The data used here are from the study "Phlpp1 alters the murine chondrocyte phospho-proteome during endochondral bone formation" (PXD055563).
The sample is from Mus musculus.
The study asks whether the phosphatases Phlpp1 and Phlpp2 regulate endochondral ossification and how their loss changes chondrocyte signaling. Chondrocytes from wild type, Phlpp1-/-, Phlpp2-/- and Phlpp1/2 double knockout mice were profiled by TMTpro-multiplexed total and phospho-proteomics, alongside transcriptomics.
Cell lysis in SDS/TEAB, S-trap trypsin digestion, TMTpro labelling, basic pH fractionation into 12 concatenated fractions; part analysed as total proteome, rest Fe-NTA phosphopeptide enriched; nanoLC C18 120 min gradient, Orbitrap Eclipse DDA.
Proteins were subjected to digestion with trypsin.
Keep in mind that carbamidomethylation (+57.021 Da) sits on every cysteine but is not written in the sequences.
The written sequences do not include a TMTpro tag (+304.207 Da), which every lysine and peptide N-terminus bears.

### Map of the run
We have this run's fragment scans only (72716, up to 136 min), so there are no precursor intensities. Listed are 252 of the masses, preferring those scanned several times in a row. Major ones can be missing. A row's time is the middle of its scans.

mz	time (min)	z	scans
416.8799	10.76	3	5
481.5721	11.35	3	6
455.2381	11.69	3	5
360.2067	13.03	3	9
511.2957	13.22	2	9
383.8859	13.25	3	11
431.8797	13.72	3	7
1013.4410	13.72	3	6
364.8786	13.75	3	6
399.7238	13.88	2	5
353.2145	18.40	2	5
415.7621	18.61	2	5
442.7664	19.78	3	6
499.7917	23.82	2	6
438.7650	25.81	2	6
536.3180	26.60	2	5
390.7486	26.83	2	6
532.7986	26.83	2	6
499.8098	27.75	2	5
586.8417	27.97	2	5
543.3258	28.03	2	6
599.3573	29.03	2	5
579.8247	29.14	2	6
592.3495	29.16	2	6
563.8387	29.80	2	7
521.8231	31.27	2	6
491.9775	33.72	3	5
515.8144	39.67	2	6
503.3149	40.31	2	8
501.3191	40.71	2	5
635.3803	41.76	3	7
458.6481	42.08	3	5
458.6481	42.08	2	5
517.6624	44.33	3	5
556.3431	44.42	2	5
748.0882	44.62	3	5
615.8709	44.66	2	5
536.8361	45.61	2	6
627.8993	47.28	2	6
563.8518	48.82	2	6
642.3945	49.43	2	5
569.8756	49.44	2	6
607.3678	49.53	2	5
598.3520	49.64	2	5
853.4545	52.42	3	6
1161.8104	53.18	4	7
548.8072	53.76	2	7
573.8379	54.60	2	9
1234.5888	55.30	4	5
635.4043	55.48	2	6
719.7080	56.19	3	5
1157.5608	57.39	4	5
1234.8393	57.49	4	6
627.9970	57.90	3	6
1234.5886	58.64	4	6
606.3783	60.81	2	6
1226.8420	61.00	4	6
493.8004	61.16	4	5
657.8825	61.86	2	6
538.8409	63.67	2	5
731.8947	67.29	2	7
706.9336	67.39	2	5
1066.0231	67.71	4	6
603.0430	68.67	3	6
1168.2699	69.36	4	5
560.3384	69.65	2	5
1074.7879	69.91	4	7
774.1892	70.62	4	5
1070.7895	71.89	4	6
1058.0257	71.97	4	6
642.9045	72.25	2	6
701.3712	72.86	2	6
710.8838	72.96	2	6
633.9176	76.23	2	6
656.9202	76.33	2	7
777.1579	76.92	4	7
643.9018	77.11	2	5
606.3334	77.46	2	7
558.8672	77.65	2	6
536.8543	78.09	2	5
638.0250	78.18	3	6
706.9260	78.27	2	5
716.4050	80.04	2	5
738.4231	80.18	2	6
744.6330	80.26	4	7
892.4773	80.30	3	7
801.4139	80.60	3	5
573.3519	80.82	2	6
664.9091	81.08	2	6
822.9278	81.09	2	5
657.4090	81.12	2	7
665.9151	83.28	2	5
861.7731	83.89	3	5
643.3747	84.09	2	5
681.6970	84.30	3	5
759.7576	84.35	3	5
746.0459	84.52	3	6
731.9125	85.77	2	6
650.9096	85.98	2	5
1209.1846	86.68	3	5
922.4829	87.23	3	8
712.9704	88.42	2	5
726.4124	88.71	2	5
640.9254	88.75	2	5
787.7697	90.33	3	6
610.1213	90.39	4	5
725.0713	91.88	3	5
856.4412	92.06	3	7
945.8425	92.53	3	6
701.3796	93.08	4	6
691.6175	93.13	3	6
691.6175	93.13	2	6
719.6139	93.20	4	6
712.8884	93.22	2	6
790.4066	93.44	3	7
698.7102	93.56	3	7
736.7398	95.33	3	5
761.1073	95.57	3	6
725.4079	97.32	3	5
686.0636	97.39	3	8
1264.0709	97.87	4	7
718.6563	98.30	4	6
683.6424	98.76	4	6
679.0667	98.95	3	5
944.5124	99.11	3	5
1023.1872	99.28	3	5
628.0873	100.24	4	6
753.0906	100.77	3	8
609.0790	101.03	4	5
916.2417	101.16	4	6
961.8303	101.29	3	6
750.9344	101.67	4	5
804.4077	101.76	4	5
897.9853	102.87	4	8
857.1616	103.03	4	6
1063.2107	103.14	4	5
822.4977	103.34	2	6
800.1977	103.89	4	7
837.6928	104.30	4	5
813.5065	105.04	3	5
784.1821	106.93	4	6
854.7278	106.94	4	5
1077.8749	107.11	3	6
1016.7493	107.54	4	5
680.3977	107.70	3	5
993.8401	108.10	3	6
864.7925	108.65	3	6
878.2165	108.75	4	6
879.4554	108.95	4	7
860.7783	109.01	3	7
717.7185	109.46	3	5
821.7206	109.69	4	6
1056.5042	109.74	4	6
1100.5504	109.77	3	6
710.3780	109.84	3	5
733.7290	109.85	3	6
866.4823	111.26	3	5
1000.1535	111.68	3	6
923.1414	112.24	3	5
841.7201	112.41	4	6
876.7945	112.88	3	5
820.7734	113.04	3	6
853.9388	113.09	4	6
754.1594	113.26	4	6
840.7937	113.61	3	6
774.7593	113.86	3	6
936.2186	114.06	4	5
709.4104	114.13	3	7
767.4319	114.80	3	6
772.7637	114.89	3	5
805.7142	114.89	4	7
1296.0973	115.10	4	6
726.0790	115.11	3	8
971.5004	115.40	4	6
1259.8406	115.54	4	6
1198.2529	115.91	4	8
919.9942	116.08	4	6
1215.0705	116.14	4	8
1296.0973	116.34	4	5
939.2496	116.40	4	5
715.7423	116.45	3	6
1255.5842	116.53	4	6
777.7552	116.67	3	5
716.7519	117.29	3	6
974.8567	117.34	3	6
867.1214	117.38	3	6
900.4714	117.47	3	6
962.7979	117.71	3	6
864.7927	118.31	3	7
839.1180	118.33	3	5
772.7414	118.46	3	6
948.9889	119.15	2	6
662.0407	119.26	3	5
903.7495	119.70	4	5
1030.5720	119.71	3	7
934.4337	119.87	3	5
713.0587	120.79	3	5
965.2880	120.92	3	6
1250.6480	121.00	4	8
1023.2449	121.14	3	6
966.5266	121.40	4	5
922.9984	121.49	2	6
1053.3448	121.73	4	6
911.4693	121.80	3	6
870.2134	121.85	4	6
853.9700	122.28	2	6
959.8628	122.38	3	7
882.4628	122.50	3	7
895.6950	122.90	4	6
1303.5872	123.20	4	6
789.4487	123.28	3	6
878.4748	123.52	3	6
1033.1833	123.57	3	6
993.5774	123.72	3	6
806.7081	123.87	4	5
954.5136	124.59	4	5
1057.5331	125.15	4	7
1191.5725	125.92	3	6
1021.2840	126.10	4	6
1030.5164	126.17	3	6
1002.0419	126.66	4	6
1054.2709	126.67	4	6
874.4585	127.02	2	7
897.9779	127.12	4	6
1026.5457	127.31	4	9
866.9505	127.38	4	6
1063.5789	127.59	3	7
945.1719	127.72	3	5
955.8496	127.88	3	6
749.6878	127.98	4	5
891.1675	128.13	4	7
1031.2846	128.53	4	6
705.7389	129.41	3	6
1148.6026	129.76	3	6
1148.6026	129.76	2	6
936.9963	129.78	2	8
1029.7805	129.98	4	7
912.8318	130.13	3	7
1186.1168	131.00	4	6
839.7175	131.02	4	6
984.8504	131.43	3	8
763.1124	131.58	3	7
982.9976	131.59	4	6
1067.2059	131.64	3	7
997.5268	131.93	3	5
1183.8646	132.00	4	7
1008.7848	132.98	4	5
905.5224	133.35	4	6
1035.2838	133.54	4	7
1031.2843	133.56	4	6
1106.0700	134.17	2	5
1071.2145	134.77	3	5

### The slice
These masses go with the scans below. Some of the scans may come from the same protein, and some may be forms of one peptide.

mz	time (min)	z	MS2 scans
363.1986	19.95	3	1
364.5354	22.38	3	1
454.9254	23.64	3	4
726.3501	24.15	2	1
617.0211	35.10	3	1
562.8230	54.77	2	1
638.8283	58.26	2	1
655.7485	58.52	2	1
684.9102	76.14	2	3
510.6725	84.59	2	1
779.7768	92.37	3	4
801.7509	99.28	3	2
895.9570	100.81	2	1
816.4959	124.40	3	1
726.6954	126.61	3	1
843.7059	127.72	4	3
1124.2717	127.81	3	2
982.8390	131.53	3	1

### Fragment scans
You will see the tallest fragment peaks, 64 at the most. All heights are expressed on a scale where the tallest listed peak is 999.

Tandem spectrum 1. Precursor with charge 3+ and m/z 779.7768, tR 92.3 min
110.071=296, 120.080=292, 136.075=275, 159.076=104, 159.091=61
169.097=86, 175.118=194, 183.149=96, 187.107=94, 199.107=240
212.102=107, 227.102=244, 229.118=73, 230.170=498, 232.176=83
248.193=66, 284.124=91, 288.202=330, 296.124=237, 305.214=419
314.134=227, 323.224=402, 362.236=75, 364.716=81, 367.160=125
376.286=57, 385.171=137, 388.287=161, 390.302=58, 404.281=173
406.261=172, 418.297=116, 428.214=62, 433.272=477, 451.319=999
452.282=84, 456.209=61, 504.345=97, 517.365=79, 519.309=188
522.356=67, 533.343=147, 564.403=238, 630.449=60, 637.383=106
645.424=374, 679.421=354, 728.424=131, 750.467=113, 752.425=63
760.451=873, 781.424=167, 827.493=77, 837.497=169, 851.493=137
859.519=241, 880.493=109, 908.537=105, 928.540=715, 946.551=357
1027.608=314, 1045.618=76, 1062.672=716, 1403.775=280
Match: QVIDVSVPESAASADLK
P(correct): 99%
Peak labels:
int(SA): 159.076
int(VS-H2O): 169.097
int(VS): 187.107
int(PE-CO): 199.107
int(PE): 227.102
int(ID): 229.118
int(PES-H2O): 296.124
intact tag: 305.214
int(PES): 314.134
int(PESA): 385.171
b1: 433.272
y1: 451.319
int(PESAA): 456.209
a2: 504.345
y2: 564.403
b3: 645.424
y4: 750.467
b4: 760.451
y5: 837.497
b5: 859.519
y6: 908.537
b6-H2O: 928.540
b6: 946.551
b7-H2O: 1027.608
b7: 1045.618

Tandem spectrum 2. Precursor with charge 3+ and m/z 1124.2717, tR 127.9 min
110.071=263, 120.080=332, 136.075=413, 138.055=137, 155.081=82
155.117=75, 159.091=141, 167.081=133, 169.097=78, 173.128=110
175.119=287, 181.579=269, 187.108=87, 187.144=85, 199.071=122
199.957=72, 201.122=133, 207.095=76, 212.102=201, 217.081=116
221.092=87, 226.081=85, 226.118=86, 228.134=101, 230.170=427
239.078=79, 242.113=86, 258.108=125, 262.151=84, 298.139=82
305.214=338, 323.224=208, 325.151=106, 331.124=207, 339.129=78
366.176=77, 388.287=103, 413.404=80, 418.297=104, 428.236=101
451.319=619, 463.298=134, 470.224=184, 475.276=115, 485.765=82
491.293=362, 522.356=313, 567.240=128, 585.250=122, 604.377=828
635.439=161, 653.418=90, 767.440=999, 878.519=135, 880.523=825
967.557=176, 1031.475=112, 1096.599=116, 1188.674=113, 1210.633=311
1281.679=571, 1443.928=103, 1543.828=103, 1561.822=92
Match: WLYLSENALSSLQPGSLDDVENLAK
P(correct): 99%
Peak labels:
imm. Y: 136.075
int(PG): 155.081
imm. W: 159.091
int(LS-CO): 173.128
int(SE-H2O): 199.071
int(LS): 201.122
int(SE): 217.081
int(QP): 226.118
int(NL): 228.134
int(PGS): 242.113
intact tag: 305.214
int(SEN): 331.124
y1: 451.319
a1: 463.298
int(PGSLD): 470.224
b1: 491.293
y2: 522.356
int(PGSLDD): 585.250
b2: 604.377
y3: 635.439
b3: 767.440
y5: 878.519
b4: 880.523
b5: 967.557
b6: 1096.599
b7: 1210.633
b8: 1281.679
y12-H2O: 1543.828

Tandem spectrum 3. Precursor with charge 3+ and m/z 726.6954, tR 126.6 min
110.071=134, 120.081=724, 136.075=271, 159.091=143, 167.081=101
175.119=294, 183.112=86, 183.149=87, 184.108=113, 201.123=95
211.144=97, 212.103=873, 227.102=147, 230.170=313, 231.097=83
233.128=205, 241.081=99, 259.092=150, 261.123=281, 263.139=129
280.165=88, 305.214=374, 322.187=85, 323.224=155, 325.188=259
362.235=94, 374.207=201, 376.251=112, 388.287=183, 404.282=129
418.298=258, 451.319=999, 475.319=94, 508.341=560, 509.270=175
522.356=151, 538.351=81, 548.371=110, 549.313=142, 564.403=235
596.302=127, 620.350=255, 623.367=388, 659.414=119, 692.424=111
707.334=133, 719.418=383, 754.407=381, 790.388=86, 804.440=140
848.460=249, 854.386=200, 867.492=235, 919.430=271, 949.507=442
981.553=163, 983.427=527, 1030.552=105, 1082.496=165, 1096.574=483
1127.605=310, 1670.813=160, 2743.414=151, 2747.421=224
Match: GM(ox)SEEEVFTEVANLFR
P(correct): 99%
Peak labels:
imm. F: 120.081
y1: 175.119
intact tag: 305.214
y2: 322.187
b1: 362.235
b2: 509.270
y4: 549.313
b3: 596.302
y5: 620.350
b4-H2O: 707.334
y6: 719.418
b5-CH4SO: 790.388
y7: 848.460
b5: 854.386
b6-CH4SO: 919.430
y8: 949.507
b6: 983.427
b7: 1082.496
y9: 1096.574

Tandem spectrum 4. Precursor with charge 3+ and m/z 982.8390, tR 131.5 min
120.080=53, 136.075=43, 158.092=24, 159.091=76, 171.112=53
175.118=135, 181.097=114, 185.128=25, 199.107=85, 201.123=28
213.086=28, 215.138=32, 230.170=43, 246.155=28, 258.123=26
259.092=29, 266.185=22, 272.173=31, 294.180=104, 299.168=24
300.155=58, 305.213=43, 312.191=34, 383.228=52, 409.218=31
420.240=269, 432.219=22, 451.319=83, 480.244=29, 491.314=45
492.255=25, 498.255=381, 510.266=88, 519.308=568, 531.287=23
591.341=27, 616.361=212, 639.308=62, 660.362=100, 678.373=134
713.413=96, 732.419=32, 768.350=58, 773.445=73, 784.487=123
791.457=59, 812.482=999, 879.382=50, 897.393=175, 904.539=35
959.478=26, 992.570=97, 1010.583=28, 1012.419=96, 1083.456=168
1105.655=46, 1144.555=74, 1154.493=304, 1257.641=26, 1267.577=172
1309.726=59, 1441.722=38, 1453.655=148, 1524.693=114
Match: DVPPVPTLADIAWIAADEEETYAR
P(correct): 99%
Peak labels:
imm. Y: 136.075
y1-NH3: 158.092
imm. W: 159.091
int(PT-CO): 171.112
y1: 175.118
int(PT-H2O): 181.097
int(LA): 185.128
int(PT): 199.107
int(TL): 215.138
y2: 246.155
int(AW): 258.123
int(EE): 259.092
int(VPP): 294.180
int(LAD): 300.155
intact tag: 305.213
int(PTL): 312.191
int(PTLA): 383.228
y3: 409.218
b1: 420.240
a2: 491.314
y4-H2O: 492.255
int(PTLAD): 498.255
y4: 510.266
b2: 519.308
b3: 616.361
y5: 639.308
b4: 713.413
y6: 768.350
a5: 784.487
b5: 812.482
y7-H2O: 879.382
y7: 897.393
b7-H2O: 992.570
b7: 1010.583
y8: 1012.419
y9: 1083.456
b8-H2O: 1105.655
y10: 1154.493
y11: 1267.577
b10: 1309.726
y12: 1453.655
y13: 1524.693
Apparently also in the isolation window: ASGASILSTLANLEGEETFEVTM(ox)LGQAEEVVQER, charge 4, m/z 983.00; its peaks: y3 432.219, y4 531.287, b4 591.341, b5 678.373, b6 791.457, b7 904.539, y8 959.478, y10 1144.555, y11 1257.641

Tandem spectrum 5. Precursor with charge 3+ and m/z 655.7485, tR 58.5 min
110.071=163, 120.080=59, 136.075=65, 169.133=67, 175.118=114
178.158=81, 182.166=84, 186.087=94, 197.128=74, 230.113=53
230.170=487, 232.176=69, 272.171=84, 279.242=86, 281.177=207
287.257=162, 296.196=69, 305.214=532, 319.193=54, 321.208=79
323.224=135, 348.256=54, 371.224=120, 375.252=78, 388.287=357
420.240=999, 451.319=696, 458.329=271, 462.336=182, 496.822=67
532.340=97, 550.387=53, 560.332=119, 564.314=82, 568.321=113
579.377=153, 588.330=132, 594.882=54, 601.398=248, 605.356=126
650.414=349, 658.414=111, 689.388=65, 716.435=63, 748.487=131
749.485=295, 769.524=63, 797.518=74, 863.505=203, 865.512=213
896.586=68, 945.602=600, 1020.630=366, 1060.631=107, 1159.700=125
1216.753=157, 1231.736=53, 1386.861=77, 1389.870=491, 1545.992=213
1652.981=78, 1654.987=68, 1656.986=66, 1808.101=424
Match: DPAKPVVAQK
P(correct): 99%
Peak labels:
int(PVV): 296.196
intact tag: 305.214
b1: 420.240
y1: 451.319
a3: 560.332
y2: 579.377
b3: 588.330
int(PAK): 601.398
y3: 650.414
b7^2+: 658.414
y4: 749.485
int(PAKPV): 797.518
int(PAKPVV): 896.586
y6: 945.602
b4: 1020.630
b6: 1216.753
b8: 1386.861
y9: 1545.992

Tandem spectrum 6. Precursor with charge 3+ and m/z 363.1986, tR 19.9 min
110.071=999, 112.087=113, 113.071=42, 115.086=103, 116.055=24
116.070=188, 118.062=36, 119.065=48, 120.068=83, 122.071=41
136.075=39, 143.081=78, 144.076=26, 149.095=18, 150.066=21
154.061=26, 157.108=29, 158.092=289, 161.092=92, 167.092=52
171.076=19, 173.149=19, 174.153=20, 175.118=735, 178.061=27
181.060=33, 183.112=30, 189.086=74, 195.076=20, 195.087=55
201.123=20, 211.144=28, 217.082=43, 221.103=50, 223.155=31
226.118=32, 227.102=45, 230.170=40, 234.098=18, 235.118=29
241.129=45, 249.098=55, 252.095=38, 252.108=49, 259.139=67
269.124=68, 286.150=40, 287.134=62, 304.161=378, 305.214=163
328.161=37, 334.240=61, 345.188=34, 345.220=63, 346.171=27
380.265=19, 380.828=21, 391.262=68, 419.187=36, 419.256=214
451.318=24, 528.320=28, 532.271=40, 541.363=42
Match: GGHLDER
P(correct): 80%
Close rivals: other, probability 20%
Peak labels:
imm. H: 110.071
imm. R-NH3: 112.087
y1-H2O: 157.108
y1-NH3: 158.092
int(GH-CO): 167.092
y1: 175.118
int(GH): 195.087
y2-H2O: 286.150
y2-NH3: 287.134
y2: 304.161
intact tag: 305.214
a1: 334.240
a2: 391.262
y3: 419.187
b2: 419.256
a3: 528.320
y4: 532.271

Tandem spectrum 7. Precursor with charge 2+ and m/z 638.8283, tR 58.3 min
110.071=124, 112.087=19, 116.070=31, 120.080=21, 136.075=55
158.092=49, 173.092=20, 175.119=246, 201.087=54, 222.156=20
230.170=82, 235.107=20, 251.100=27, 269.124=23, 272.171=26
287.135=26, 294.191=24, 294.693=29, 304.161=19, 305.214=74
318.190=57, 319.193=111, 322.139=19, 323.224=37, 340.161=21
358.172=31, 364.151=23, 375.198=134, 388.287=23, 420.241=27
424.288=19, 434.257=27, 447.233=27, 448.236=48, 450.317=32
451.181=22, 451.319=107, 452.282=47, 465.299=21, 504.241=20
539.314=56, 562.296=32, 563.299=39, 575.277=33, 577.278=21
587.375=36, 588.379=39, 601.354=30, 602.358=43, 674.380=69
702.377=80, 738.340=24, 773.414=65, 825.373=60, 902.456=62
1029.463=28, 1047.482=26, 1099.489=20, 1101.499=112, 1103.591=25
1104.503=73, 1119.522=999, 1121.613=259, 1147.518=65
Match: FSYAEAER
P(correct): 99%
Peak labels:
imm. R-NH3: 112.087
imm. F: 120.080
imm. Y: 136.075
y1-NH3: 158.092
y1: 175.119
y2-NH3: 287.135
y2: 304.161
intact tag: 305.214
int(SYA): 322.139
y3-NH3: 358.172
int(YAE): 364.151
y3: 375.198
a1: 424.288
int(SYAE): 451.181
b1: 452.282
y4: 504.241
b2: 539.314
y5: 575.277
a3: 674.380
b3: 702.377
y6: 738.340
b4: 773.414
y7: 825.373
b5: 902.456

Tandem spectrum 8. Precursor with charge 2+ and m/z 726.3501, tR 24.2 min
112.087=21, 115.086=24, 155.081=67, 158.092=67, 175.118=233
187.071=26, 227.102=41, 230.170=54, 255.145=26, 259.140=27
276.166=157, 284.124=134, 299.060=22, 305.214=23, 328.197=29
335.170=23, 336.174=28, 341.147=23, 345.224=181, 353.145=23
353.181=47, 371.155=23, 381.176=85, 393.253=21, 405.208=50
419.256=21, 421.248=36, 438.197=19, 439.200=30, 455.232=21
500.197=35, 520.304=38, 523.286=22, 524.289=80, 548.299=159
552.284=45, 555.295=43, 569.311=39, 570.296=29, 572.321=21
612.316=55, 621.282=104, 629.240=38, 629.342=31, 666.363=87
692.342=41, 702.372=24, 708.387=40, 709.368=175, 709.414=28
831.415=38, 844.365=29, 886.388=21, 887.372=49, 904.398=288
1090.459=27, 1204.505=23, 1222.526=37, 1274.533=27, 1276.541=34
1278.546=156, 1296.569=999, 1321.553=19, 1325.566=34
Match: GGEPGESEETR
P(correct): 99%
Peak labels:
imm. R-NH3: 112.087
y1-NH3: 158.092
y1: 175.118
y2-NH3: 259.140
y2: 276.166
int(GEP): 284.124
intact tag: 305.214
int(GEPG): 341.147
int(PGES): 371.155
y3: 405.208
b2: 419.256
int(PGESE): 500.197
a3: 520.304
b3: 548.299
y5: 621.282
int(PGESEE): 629.240
b5: 702.372
b6: 831.415
y8-H2O: 886.388
y8-NH3: 887.372
y8: 904.398
y10: 1090.459

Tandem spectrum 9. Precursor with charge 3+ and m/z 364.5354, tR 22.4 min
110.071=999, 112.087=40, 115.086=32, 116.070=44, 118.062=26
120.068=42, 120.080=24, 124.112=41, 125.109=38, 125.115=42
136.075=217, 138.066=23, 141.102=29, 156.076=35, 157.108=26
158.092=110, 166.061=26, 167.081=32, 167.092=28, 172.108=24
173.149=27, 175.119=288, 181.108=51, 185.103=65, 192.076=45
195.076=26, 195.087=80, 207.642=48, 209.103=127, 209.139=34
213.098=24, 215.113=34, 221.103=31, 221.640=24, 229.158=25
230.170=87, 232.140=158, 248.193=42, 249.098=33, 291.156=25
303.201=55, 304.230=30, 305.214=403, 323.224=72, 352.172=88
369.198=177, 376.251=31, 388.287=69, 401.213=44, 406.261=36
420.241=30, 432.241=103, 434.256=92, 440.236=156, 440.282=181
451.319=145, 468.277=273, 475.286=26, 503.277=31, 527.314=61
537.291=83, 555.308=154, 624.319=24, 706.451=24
Match: YSPAHGR
P(correct): 99%
Peak labels:
imm. H: 110.071
imm. R-NH3: 112.087
imm. Y: 136.075
y1-H2O: 157.108
y1-NH3: 158.092
int(HG-CO): 167.092
y1: 175.119
int(AH-CO): 181.108
y3^2+: 185.103
int(HG): 195.087
int(AH): 209.103
y2-NH3: 215.113
y2: 232.140
intact tag: 305.214
y3-NH3: 352.172
y3: 369.198
y4: 440.236
a1: 440.282
b1: 468.277
a2: 527.314
y5: 537.291
b2: 555.308
y6: 624.319

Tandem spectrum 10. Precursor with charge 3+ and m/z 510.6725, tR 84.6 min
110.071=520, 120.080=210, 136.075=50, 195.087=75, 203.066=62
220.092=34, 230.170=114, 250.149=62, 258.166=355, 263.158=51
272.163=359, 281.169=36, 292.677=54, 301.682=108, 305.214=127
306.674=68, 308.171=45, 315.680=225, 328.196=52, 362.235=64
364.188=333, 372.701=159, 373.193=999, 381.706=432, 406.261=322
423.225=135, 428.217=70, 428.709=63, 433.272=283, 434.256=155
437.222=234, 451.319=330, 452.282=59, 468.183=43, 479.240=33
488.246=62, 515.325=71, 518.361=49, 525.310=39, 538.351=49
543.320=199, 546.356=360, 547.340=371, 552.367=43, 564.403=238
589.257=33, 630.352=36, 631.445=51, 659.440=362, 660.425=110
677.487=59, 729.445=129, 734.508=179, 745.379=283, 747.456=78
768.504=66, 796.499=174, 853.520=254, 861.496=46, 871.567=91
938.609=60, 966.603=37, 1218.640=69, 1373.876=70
Match: QLLHGILK
P(correct): 99%
Peak labels:
imm. H: 110.071
intact tag: 305.214
int(LHG): 308.171
b1: 433.272
y1: 451.319
a2: 518.361
b2: 546.356
y2: 564.403
a3: 631.445
b3: 659.440
y3: 677.487
y4: 734.508
a4: 768.504
b4: 796.499
b5: 853.520
y5: 871.567
a6: 938.609
b6: 966.603

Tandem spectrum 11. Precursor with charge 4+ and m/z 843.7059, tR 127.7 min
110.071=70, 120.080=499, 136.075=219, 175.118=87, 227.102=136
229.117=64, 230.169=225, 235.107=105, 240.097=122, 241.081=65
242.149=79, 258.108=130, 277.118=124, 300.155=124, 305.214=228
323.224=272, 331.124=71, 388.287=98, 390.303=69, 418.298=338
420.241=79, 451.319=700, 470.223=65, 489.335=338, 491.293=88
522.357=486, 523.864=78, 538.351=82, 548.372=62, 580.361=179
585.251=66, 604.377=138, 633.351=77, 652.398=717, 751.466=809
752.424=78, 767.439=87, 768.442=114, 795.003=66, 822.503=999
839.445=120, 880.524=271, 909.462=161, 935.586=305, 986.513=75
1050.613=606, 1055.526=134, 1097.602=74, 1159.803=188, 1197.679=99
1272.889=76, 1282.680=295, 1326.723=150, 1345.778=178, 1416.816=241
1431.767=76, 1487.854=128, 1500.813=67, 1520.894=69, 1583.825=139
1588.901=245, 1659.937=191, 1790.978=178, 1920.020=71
Match: WLYLSENALSSLQPGSLDDVENLAK picked at isotope +1
P(correct): 80%
Close rivals: WLYLSEN(deam)ALSSLQPGSLDDVENLAK, probability 10%
Peak labels (first sequence):
imm. Y: 136.075
intact tag: 305.214
y1: 451.319
b1: 491.293
y2: 522.357
b2: 604.377
b3: 767.439
b3 isotope: 768.442
b4: 880.524

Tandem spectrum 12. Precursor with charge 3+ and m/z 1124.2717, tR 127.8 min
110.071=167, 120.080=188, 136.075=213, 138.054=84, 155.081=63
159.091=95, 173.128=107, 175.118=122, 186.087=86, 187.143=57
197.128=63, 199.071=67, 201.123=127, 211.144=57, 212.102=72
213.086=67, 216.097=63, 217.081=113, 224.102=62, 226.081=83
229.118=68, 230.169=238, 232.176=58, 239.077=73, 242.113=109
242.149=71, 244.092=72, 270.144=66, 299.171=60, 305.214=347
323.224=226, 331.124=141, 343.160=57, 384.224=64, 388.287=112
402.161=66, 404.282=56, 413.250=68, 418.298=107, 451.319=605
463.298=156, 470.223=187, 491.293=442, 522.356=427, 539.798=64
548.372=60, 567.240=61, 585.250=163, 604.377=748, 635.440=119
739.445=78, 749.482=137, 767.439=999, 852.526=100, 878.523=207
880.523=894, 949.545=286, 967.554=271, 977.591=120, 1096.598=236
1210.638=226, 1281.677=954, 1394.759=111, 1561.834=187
The same precursor as scan 2 and at about the same time. The peaks in common include that scan's b5, b6, b7, b8, y1, y2, y3 and y5.
Match: WLYLSENALSSLQPGSLDDVENLAK
P(correct): 99%
Peak labels:
imm. Y: 136.075
int(PG): 155.081
imm. W: 159.091
int(LS-CO): 173.128
int(NA): 186.087
int(SE-H2O): 199.071
int(LS): 201.123
int(EN-CO): 216.097
int(SE): 217.081
int(PGS-H2O): 224.102
int(EN-H2O): 226.081
int(LD): 229.118
int(PGS): 242.113
int(LQ): 242.149
int(EN): 244.092
int(NAL): 299.171
intact tag: 305.214
int(SEN): 331.124
int(VEN): 343.160
int(SENA): 402.161
y1: 451.319
a1: 463.298
int(PGSLD): 470.223
b1: 491.293
y2: 522.356
int(PGSLDD): 585.250
b2: 604.377
y3: 635.440
a3: 739.445
y4: 749.482
b3: 767.439
a4: 852.526
y5: 878.523
b4: 880.523
b5-H2O: 949.545
b5: 967.554
y6: 977.591
b6: 1096.598
b7: 1210.638
b8: 1281.677
b9: 1394.759
y12: 1561.834

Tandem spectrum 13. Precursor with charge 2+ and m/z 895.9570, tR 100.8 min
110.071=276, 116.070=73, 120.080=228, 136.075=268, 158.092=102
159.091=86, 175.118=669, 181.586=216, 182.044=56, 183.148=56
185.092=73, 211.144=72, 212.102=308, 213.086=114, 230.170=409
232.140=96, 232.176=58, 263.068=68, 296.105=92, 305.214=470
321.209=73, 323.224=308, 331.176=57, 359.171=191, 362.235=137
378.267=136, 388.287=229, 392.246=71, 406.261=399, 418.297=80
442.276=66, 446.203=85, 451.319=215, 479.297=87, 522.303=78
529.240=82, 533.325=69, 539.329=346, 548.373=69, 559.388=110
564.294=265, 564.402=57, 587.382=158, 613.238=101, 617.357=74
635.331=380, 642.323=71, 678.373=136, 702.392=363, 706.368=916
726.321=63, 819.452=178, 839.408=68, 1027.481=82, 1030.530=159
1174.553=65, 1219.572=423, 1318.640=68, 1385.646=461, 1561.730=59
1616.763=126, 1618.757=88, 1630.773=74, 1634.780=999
Match: TPNFSTLLCYDR
P(correct): 99%
Peak labels:
imm. F: 120.080
imm. Y: 136.075
y1-NH3: 158.092
y1: 175.118
intact tag: 305.214
int(PNF): 359.171
a1: 378.267
b1: 406.261
int(PNFS): 446.203
y4: 613.238
b3: 617.357
y5: 726.321
y6: 839.408
y8: 1027.481
y9: 1174.553
y11: 1385.646

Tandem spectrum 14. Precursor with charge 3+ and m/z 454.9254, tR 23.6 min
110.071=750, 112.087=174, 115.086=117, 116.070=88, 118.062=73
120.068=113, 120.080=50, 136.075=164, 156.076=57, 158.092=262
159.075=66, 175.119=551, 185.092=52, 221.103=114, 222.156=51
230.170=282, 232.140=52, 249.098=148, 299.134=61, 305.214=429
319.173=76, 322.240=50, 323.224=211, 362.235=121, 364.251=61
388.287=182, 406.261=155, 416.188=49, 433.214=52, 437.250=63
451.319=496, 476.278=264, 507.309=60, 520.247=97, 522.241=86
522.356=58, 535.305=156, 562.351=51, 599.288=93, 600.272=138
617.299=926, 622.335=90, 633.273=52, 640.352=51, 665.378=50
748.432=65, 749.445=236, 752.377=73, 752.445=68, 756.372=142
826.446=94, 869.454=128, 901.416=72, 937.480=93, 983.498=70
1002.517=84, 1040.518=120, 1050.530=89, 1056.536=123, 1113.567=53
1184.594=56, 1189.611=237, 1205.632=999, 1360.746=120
Match: GNLRPSNSGR picked at isotope +1
P(correct): 99%
Peak labels:
imm. R-NH3: 112.087
y1-NH3: 158.092
y1: 175.119
y2: 232.140
int(PSN): 299.134
intact tag: 305.214
y3: 319.173
b1: 362.235
y4-NH3: 416.188
y4: 433.214
b2: 476.278
y5: 520.247
y6-H2O: 599.288
y6-NH3: 600.272
y6: 617.299
y7-NH3: 756.372
y8-NH3: 869.454
y9-NH3: 983.498

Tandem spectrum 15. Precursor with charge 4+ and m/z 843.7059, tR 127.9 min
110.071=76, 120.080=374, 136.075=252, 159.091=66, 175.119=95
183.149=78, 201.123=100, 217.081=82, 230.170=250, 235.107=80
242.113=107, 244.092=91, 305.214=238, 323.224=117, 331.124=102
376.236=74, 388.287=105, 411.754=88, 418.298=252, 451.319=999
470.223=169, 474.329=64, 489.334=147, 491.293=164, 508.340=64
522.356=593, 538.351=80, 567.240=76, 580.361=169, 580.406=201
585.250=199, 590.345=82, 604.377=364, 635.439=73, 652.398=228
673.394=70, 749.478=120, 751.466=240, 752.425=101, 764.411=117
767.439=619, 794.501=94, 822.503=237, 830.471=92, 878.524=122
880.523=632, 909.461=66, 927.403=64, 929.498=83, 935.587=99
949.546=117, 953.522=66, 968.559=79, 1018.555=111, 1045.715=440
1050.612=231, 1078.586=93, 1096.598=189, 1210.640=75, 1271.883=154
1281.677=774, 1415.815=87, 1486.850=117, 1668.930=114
Match: WLYLSENALSSLQPGSLDDVENLAK picked at isotope +1
P(correct): 98%
Peak labels:
imm. Y: 136.075
imm. W: 159.091
int(LS): 201.123
int(SE): 217.081
int(PGS): 242.113
int(EN): 244.092
intact tag: 305.214
int(SEN): 331.124
y1: 451.319
int(PGSLD): 470.223
b1: 491.293
y2: 522.356
int(PGSLDD): 585.250
b2: 604.377
y3: 635.439
y4: 749.478
b3: 767.439
y5: 878.524
b4: 880.523
b5-H2O: 949.546
b6-H2O: 1078.586
b6: 1096.598
b7: 1210.640
b8: 1281.677

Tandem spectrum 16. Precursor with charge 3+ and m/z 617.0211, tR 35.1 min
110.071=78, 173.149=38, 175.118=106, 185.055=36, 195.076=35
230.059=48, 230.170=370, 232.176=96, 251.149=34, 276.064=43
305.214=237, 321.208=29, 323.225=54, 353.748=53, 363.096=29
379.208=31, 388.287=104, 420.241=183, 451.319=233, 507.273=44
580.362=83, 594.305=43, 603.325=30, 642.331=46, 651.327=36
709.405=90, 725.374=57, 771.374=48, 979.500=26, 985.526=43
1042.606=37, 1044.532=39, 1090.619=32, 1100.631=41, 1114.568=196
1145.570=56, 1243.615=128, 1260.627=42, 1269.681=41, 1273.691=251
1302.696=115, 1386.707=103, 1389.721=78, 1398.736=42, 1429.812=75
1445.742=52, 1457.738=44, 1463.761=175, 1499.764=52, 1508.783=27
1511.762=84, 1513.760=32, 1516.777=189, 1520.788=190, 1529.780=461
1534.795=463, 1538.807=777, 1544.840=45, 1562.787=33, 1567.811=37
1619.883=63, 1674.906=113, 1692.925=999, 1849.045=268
Match: DSSGGKEEK
P(correct): 90%
Peak labels:
intact tag: 305.214
b1: 420.241
y1: 451.319
b2: 507.273
y2: 580.362
b3: 594.305
b4: 651.327
y3: 709.405
b7: 1269.681
b8: 1398.736
y8: 1429.812
precursor: 1849.045

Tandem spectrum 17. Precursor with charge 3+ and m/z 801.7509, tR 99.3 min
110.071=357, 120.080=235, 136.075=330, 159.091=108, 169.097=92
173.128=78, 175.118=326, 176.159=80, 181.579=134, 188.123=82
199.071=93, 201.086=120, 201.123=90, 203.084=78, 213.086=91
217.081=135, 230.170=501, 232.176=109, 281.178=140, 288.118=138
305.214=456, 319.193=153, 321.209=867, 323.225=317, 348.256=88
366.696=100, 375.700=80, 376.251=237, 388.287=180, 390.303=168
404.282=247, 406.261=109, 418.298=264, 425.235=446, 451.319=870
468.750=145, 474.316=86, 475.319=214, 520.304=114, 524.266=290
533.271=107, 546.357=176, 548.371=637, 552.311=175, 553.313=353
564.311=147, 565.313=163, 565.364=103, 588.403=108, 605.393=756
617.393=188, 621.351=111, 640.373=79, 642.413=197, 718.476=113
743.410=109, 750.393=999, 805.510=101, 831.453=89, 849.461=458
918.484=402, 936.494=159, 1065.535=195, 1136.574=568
Match: TNTEVSEAMAEMSLGPK
P(correct): 99%
Peak labels:
int(SEA): 288.118
intact tag: 305.214
b1: 406.261
y1: 451.319
b2: 520.304
y2: 548.371
y3: 605.393
b3: 621.351
y4: 718.476
b4: 750.393
y5: 805.510
b5-H2O: 831.453
b5: 849.461
b6-H2O: 918.484
b6: 936.494
b7: 1065.535
b8: 1136.574

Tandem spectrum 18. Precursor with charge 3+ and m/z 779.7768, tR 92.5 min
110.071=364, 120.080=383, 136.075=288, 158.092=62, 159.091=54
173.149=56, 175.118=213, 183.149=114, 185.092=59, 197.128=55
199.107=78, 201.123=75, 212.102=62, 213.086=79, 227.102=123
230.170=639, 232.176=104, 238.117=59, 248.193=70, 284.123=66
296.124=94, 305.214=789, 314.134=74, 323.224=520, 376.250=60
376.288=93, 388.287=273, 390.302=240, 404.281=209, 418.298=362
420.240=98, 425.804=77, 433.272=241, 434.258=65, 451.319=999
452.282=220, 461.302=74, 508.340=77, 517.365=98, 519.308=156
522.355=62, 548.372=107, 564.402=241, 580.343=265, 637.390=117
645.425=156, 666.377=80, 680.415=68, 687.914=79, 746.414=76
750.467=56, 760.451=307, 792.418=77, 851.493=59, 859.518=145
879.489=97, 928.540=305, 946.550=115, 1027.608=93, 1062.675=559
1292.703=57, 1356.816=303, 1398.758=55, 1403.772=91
The same precursor as scan 1 and at about the same time. Recurring here: that scan's b1, b3, b4, b5, b6, y1, y2 and y4.
Match: QVIDVSVPESAASADLK
P(correct): 99%
Peak labels:
int(PES-H2O): 296.124
intact tag: 305.214
int(PES): 314.134
b1: 433.272
y1: 451.319
y2: 564.402
b3: 645.425
y4: 750.467
b4: 760.451
b5: 859.518
b6-H2O: 928.540
b6: 946.550
b7-H2O: 1027.608
y10: 1292.703

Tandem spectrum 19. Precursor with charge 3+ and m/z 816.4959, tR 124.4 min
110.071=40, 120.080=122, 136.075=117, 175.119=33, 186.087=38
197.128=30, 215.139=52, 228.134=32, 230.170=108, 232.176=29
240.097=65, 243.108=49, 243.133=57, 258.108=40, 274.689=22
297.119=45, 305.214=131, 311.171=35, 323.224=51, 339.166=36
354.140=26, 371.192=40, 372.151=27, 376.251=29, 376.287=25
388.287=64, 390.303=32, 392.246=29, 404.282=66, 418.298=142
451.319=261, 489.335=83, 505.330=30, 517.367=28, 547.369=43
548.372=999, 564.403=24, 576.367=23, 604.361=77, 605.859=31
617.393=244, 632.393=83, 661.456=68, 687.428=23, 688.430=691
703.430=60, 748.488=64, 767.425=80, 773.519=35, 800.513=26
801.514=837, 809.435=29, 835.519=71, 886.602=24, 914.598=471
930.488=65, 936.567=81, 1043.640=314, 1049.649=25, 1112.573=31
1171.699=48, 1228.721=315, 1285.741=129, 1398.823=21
Match: LAQALLEQGGLLTSSLPK
P(correct): 99%
Peak labels:
int(QG): 186.087
int(LT-H2O): 197.128
int(LT): 215.139
int(GGL): 228.134
int(EQ-H2O): 240.097
int(QGG): 243.108
int(LE): 243.133
int(EQ): 258.108
y2^2+: 274.689
intact tag: 305.214
int(LEQ): 371.192
int(EQGG): 372.151
a1: 390.303
b1: 418.298
y1: 451.319
b2: 489.335
y2: 548.372
b3: 617.393
y3: 661.456
b4: 688.430
y4: 748.488
a5: 773.519
b5: 801.514
y5: 835.519
a6: 886.602
b6: 914.598
y6: 936.567
b7: 1043.640
y7: 1049.649
b8: 1171.699
b9: 1228.721
b10: 1285.741
b11: 1398.823

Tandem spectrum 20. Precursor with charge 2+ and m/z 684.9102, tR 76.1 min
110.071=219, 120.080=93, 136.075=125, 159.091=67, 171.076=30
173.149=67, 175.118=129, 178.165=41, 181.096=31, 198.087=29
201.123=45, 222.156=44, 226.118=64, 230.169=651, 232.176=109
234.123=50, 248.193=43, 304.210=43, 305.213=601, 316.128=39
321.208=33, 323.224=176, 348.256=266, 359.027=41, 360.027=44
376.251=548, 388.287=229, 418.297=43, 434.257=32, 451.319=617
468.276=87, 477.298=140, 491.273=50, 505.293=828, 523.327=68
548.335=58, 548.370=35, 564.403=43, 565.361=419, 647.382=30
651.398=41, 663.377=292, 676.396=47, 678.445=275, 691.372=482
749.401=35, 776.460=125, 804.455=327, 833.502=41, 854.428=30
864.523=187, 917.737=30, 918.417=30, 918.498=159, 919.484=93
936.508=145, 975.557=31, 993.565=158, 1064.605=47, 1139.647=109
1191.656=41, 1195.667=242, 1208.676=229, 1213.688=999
Match: none found

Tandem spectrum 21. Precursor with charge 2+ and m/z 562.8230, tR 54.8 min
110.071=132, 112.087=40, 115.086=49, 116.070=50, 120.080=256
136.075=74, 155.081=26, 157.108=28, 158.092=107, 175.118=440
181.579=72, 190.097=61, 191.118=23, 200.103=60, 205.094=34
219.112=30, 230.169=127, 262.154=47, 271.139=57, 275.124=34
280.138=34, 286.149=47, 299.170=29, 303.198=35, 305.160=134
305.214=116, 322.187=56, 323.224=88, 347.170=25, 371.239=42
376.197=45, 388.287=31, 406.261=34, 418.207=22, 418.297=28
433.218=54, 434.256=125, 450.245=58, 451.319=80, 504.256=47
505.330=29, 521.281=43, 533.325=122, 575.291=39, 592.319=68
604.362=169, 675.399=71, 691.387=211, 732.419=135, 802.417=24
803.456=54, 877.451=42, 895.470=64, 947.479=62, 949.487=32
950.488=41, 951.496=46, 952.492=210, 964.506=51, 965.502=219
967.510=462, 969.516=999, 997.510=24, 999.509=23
Match: EVAAGAFR
P(correct): 99%
Peak labels:
imm. R-NH3: 112.087
imm. F: 120.080
y1-H2O: 157.108
y1-NH3: 158.092
y1: 175.118
int(AAG): 200.103
int(AAGA): 271.139
int(VAAG): 299.170
y2-NH3: 305.160
intact tag: 305.214
y2: 322.187
int(AGAF): 347.170
y3-NH3: 376.197
a1: 406.261
y4-NH3: 433.218
b1: 434.256
y4: 450.245
y5-NH3: 504.256
a2: 505.330
y5: 521.281
b2: 533.325
y6-NH3: 575.291
y6: 592.319
b3: 604.362
b4: 675.399
y7: 691.387
b5: 732.419
b6: 803.456

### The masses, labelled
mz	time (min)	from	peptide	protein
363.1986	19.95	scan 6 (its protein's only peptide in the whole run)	GGHLDER (uncertain)	Auts2, if the peptide is right (rests on one peptide)
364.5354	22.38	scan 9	YSPAHGR	Ankle2
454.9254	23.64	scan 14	GNLRPSNSGR picked at isotope +1	Ltn1
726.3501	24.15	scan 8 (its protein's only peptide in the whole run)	GGEPGESEETR	Taf11 (rests on one peptide)
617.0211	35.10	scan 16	DSSGGKEEK	Thoc2
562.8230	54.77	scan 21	EVAAGAFR	Chad
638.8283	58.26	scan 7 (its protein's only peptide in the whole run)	FSYAEAER	Slc27a3 (rests on one peptide)
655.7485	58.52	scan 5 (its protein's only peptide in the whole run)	DPAKPVVAQK	Cisd3 (rests on one peptide)
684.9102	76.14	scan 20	unknown	-
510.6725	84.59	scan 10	QLLHGILK	Ltn1
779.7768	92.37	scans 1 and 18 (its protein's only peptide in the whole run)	QVIDVSVPESAASADLK	Tcaf1 (rests on one peptide)
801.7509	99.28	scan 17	TNTEVSEAMAEMSLGPK	Ankle2
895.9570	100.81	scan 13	TPNFSTLLCYDR	Thoc2
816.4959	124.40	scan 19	LAQALLEQGGLLTSSLPK	Ankle2
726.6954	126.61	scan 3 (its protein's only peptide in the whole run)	GM(ox)SEEEVFTEVANLFR	Sin3b (rests on one peptide)
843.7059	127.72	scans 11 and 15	WLYLSENALSSLQPGSLDDVENLAK picked at isotope +1	Chad
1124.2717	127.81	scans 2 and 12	WLYLSENALSSLQPGSLDDVENLAK	Chad
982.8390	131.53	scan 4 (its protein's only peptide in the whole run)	DVPPVPTLADIAWIAADEEETYAR	Mtfr1l (rests on one peptide)

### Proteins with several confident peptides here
- Scans 2, 11, 12, 15 and 21: 2 peptides of Chondroadherin (Chad, O55226). These scans cover residues 88-95 and 174-198 of its 358 residues.
- Scans 9, 17 and 19: 3 peptides of Ankyrin repeat and LEM domain-containing protein 2 (Ankle2, Q6P1H6). These scans cover residues 108-125, 803-819 and 944-950 of its 964 residues.
- Scans 10 and 14: 2 peptides of E3 ubiquitin-protein ligase listerin (Ltn1, Q6A009). These scans cover residues 11-20 and 1183-1190 of its 1767 residues.
- Scans 13 and 16: 2 peptides of THO complex subunit 2 (Thoc2, B1AZI6). These scans cover residues 1008-1019 and 1576-1584 of its 1594 residues.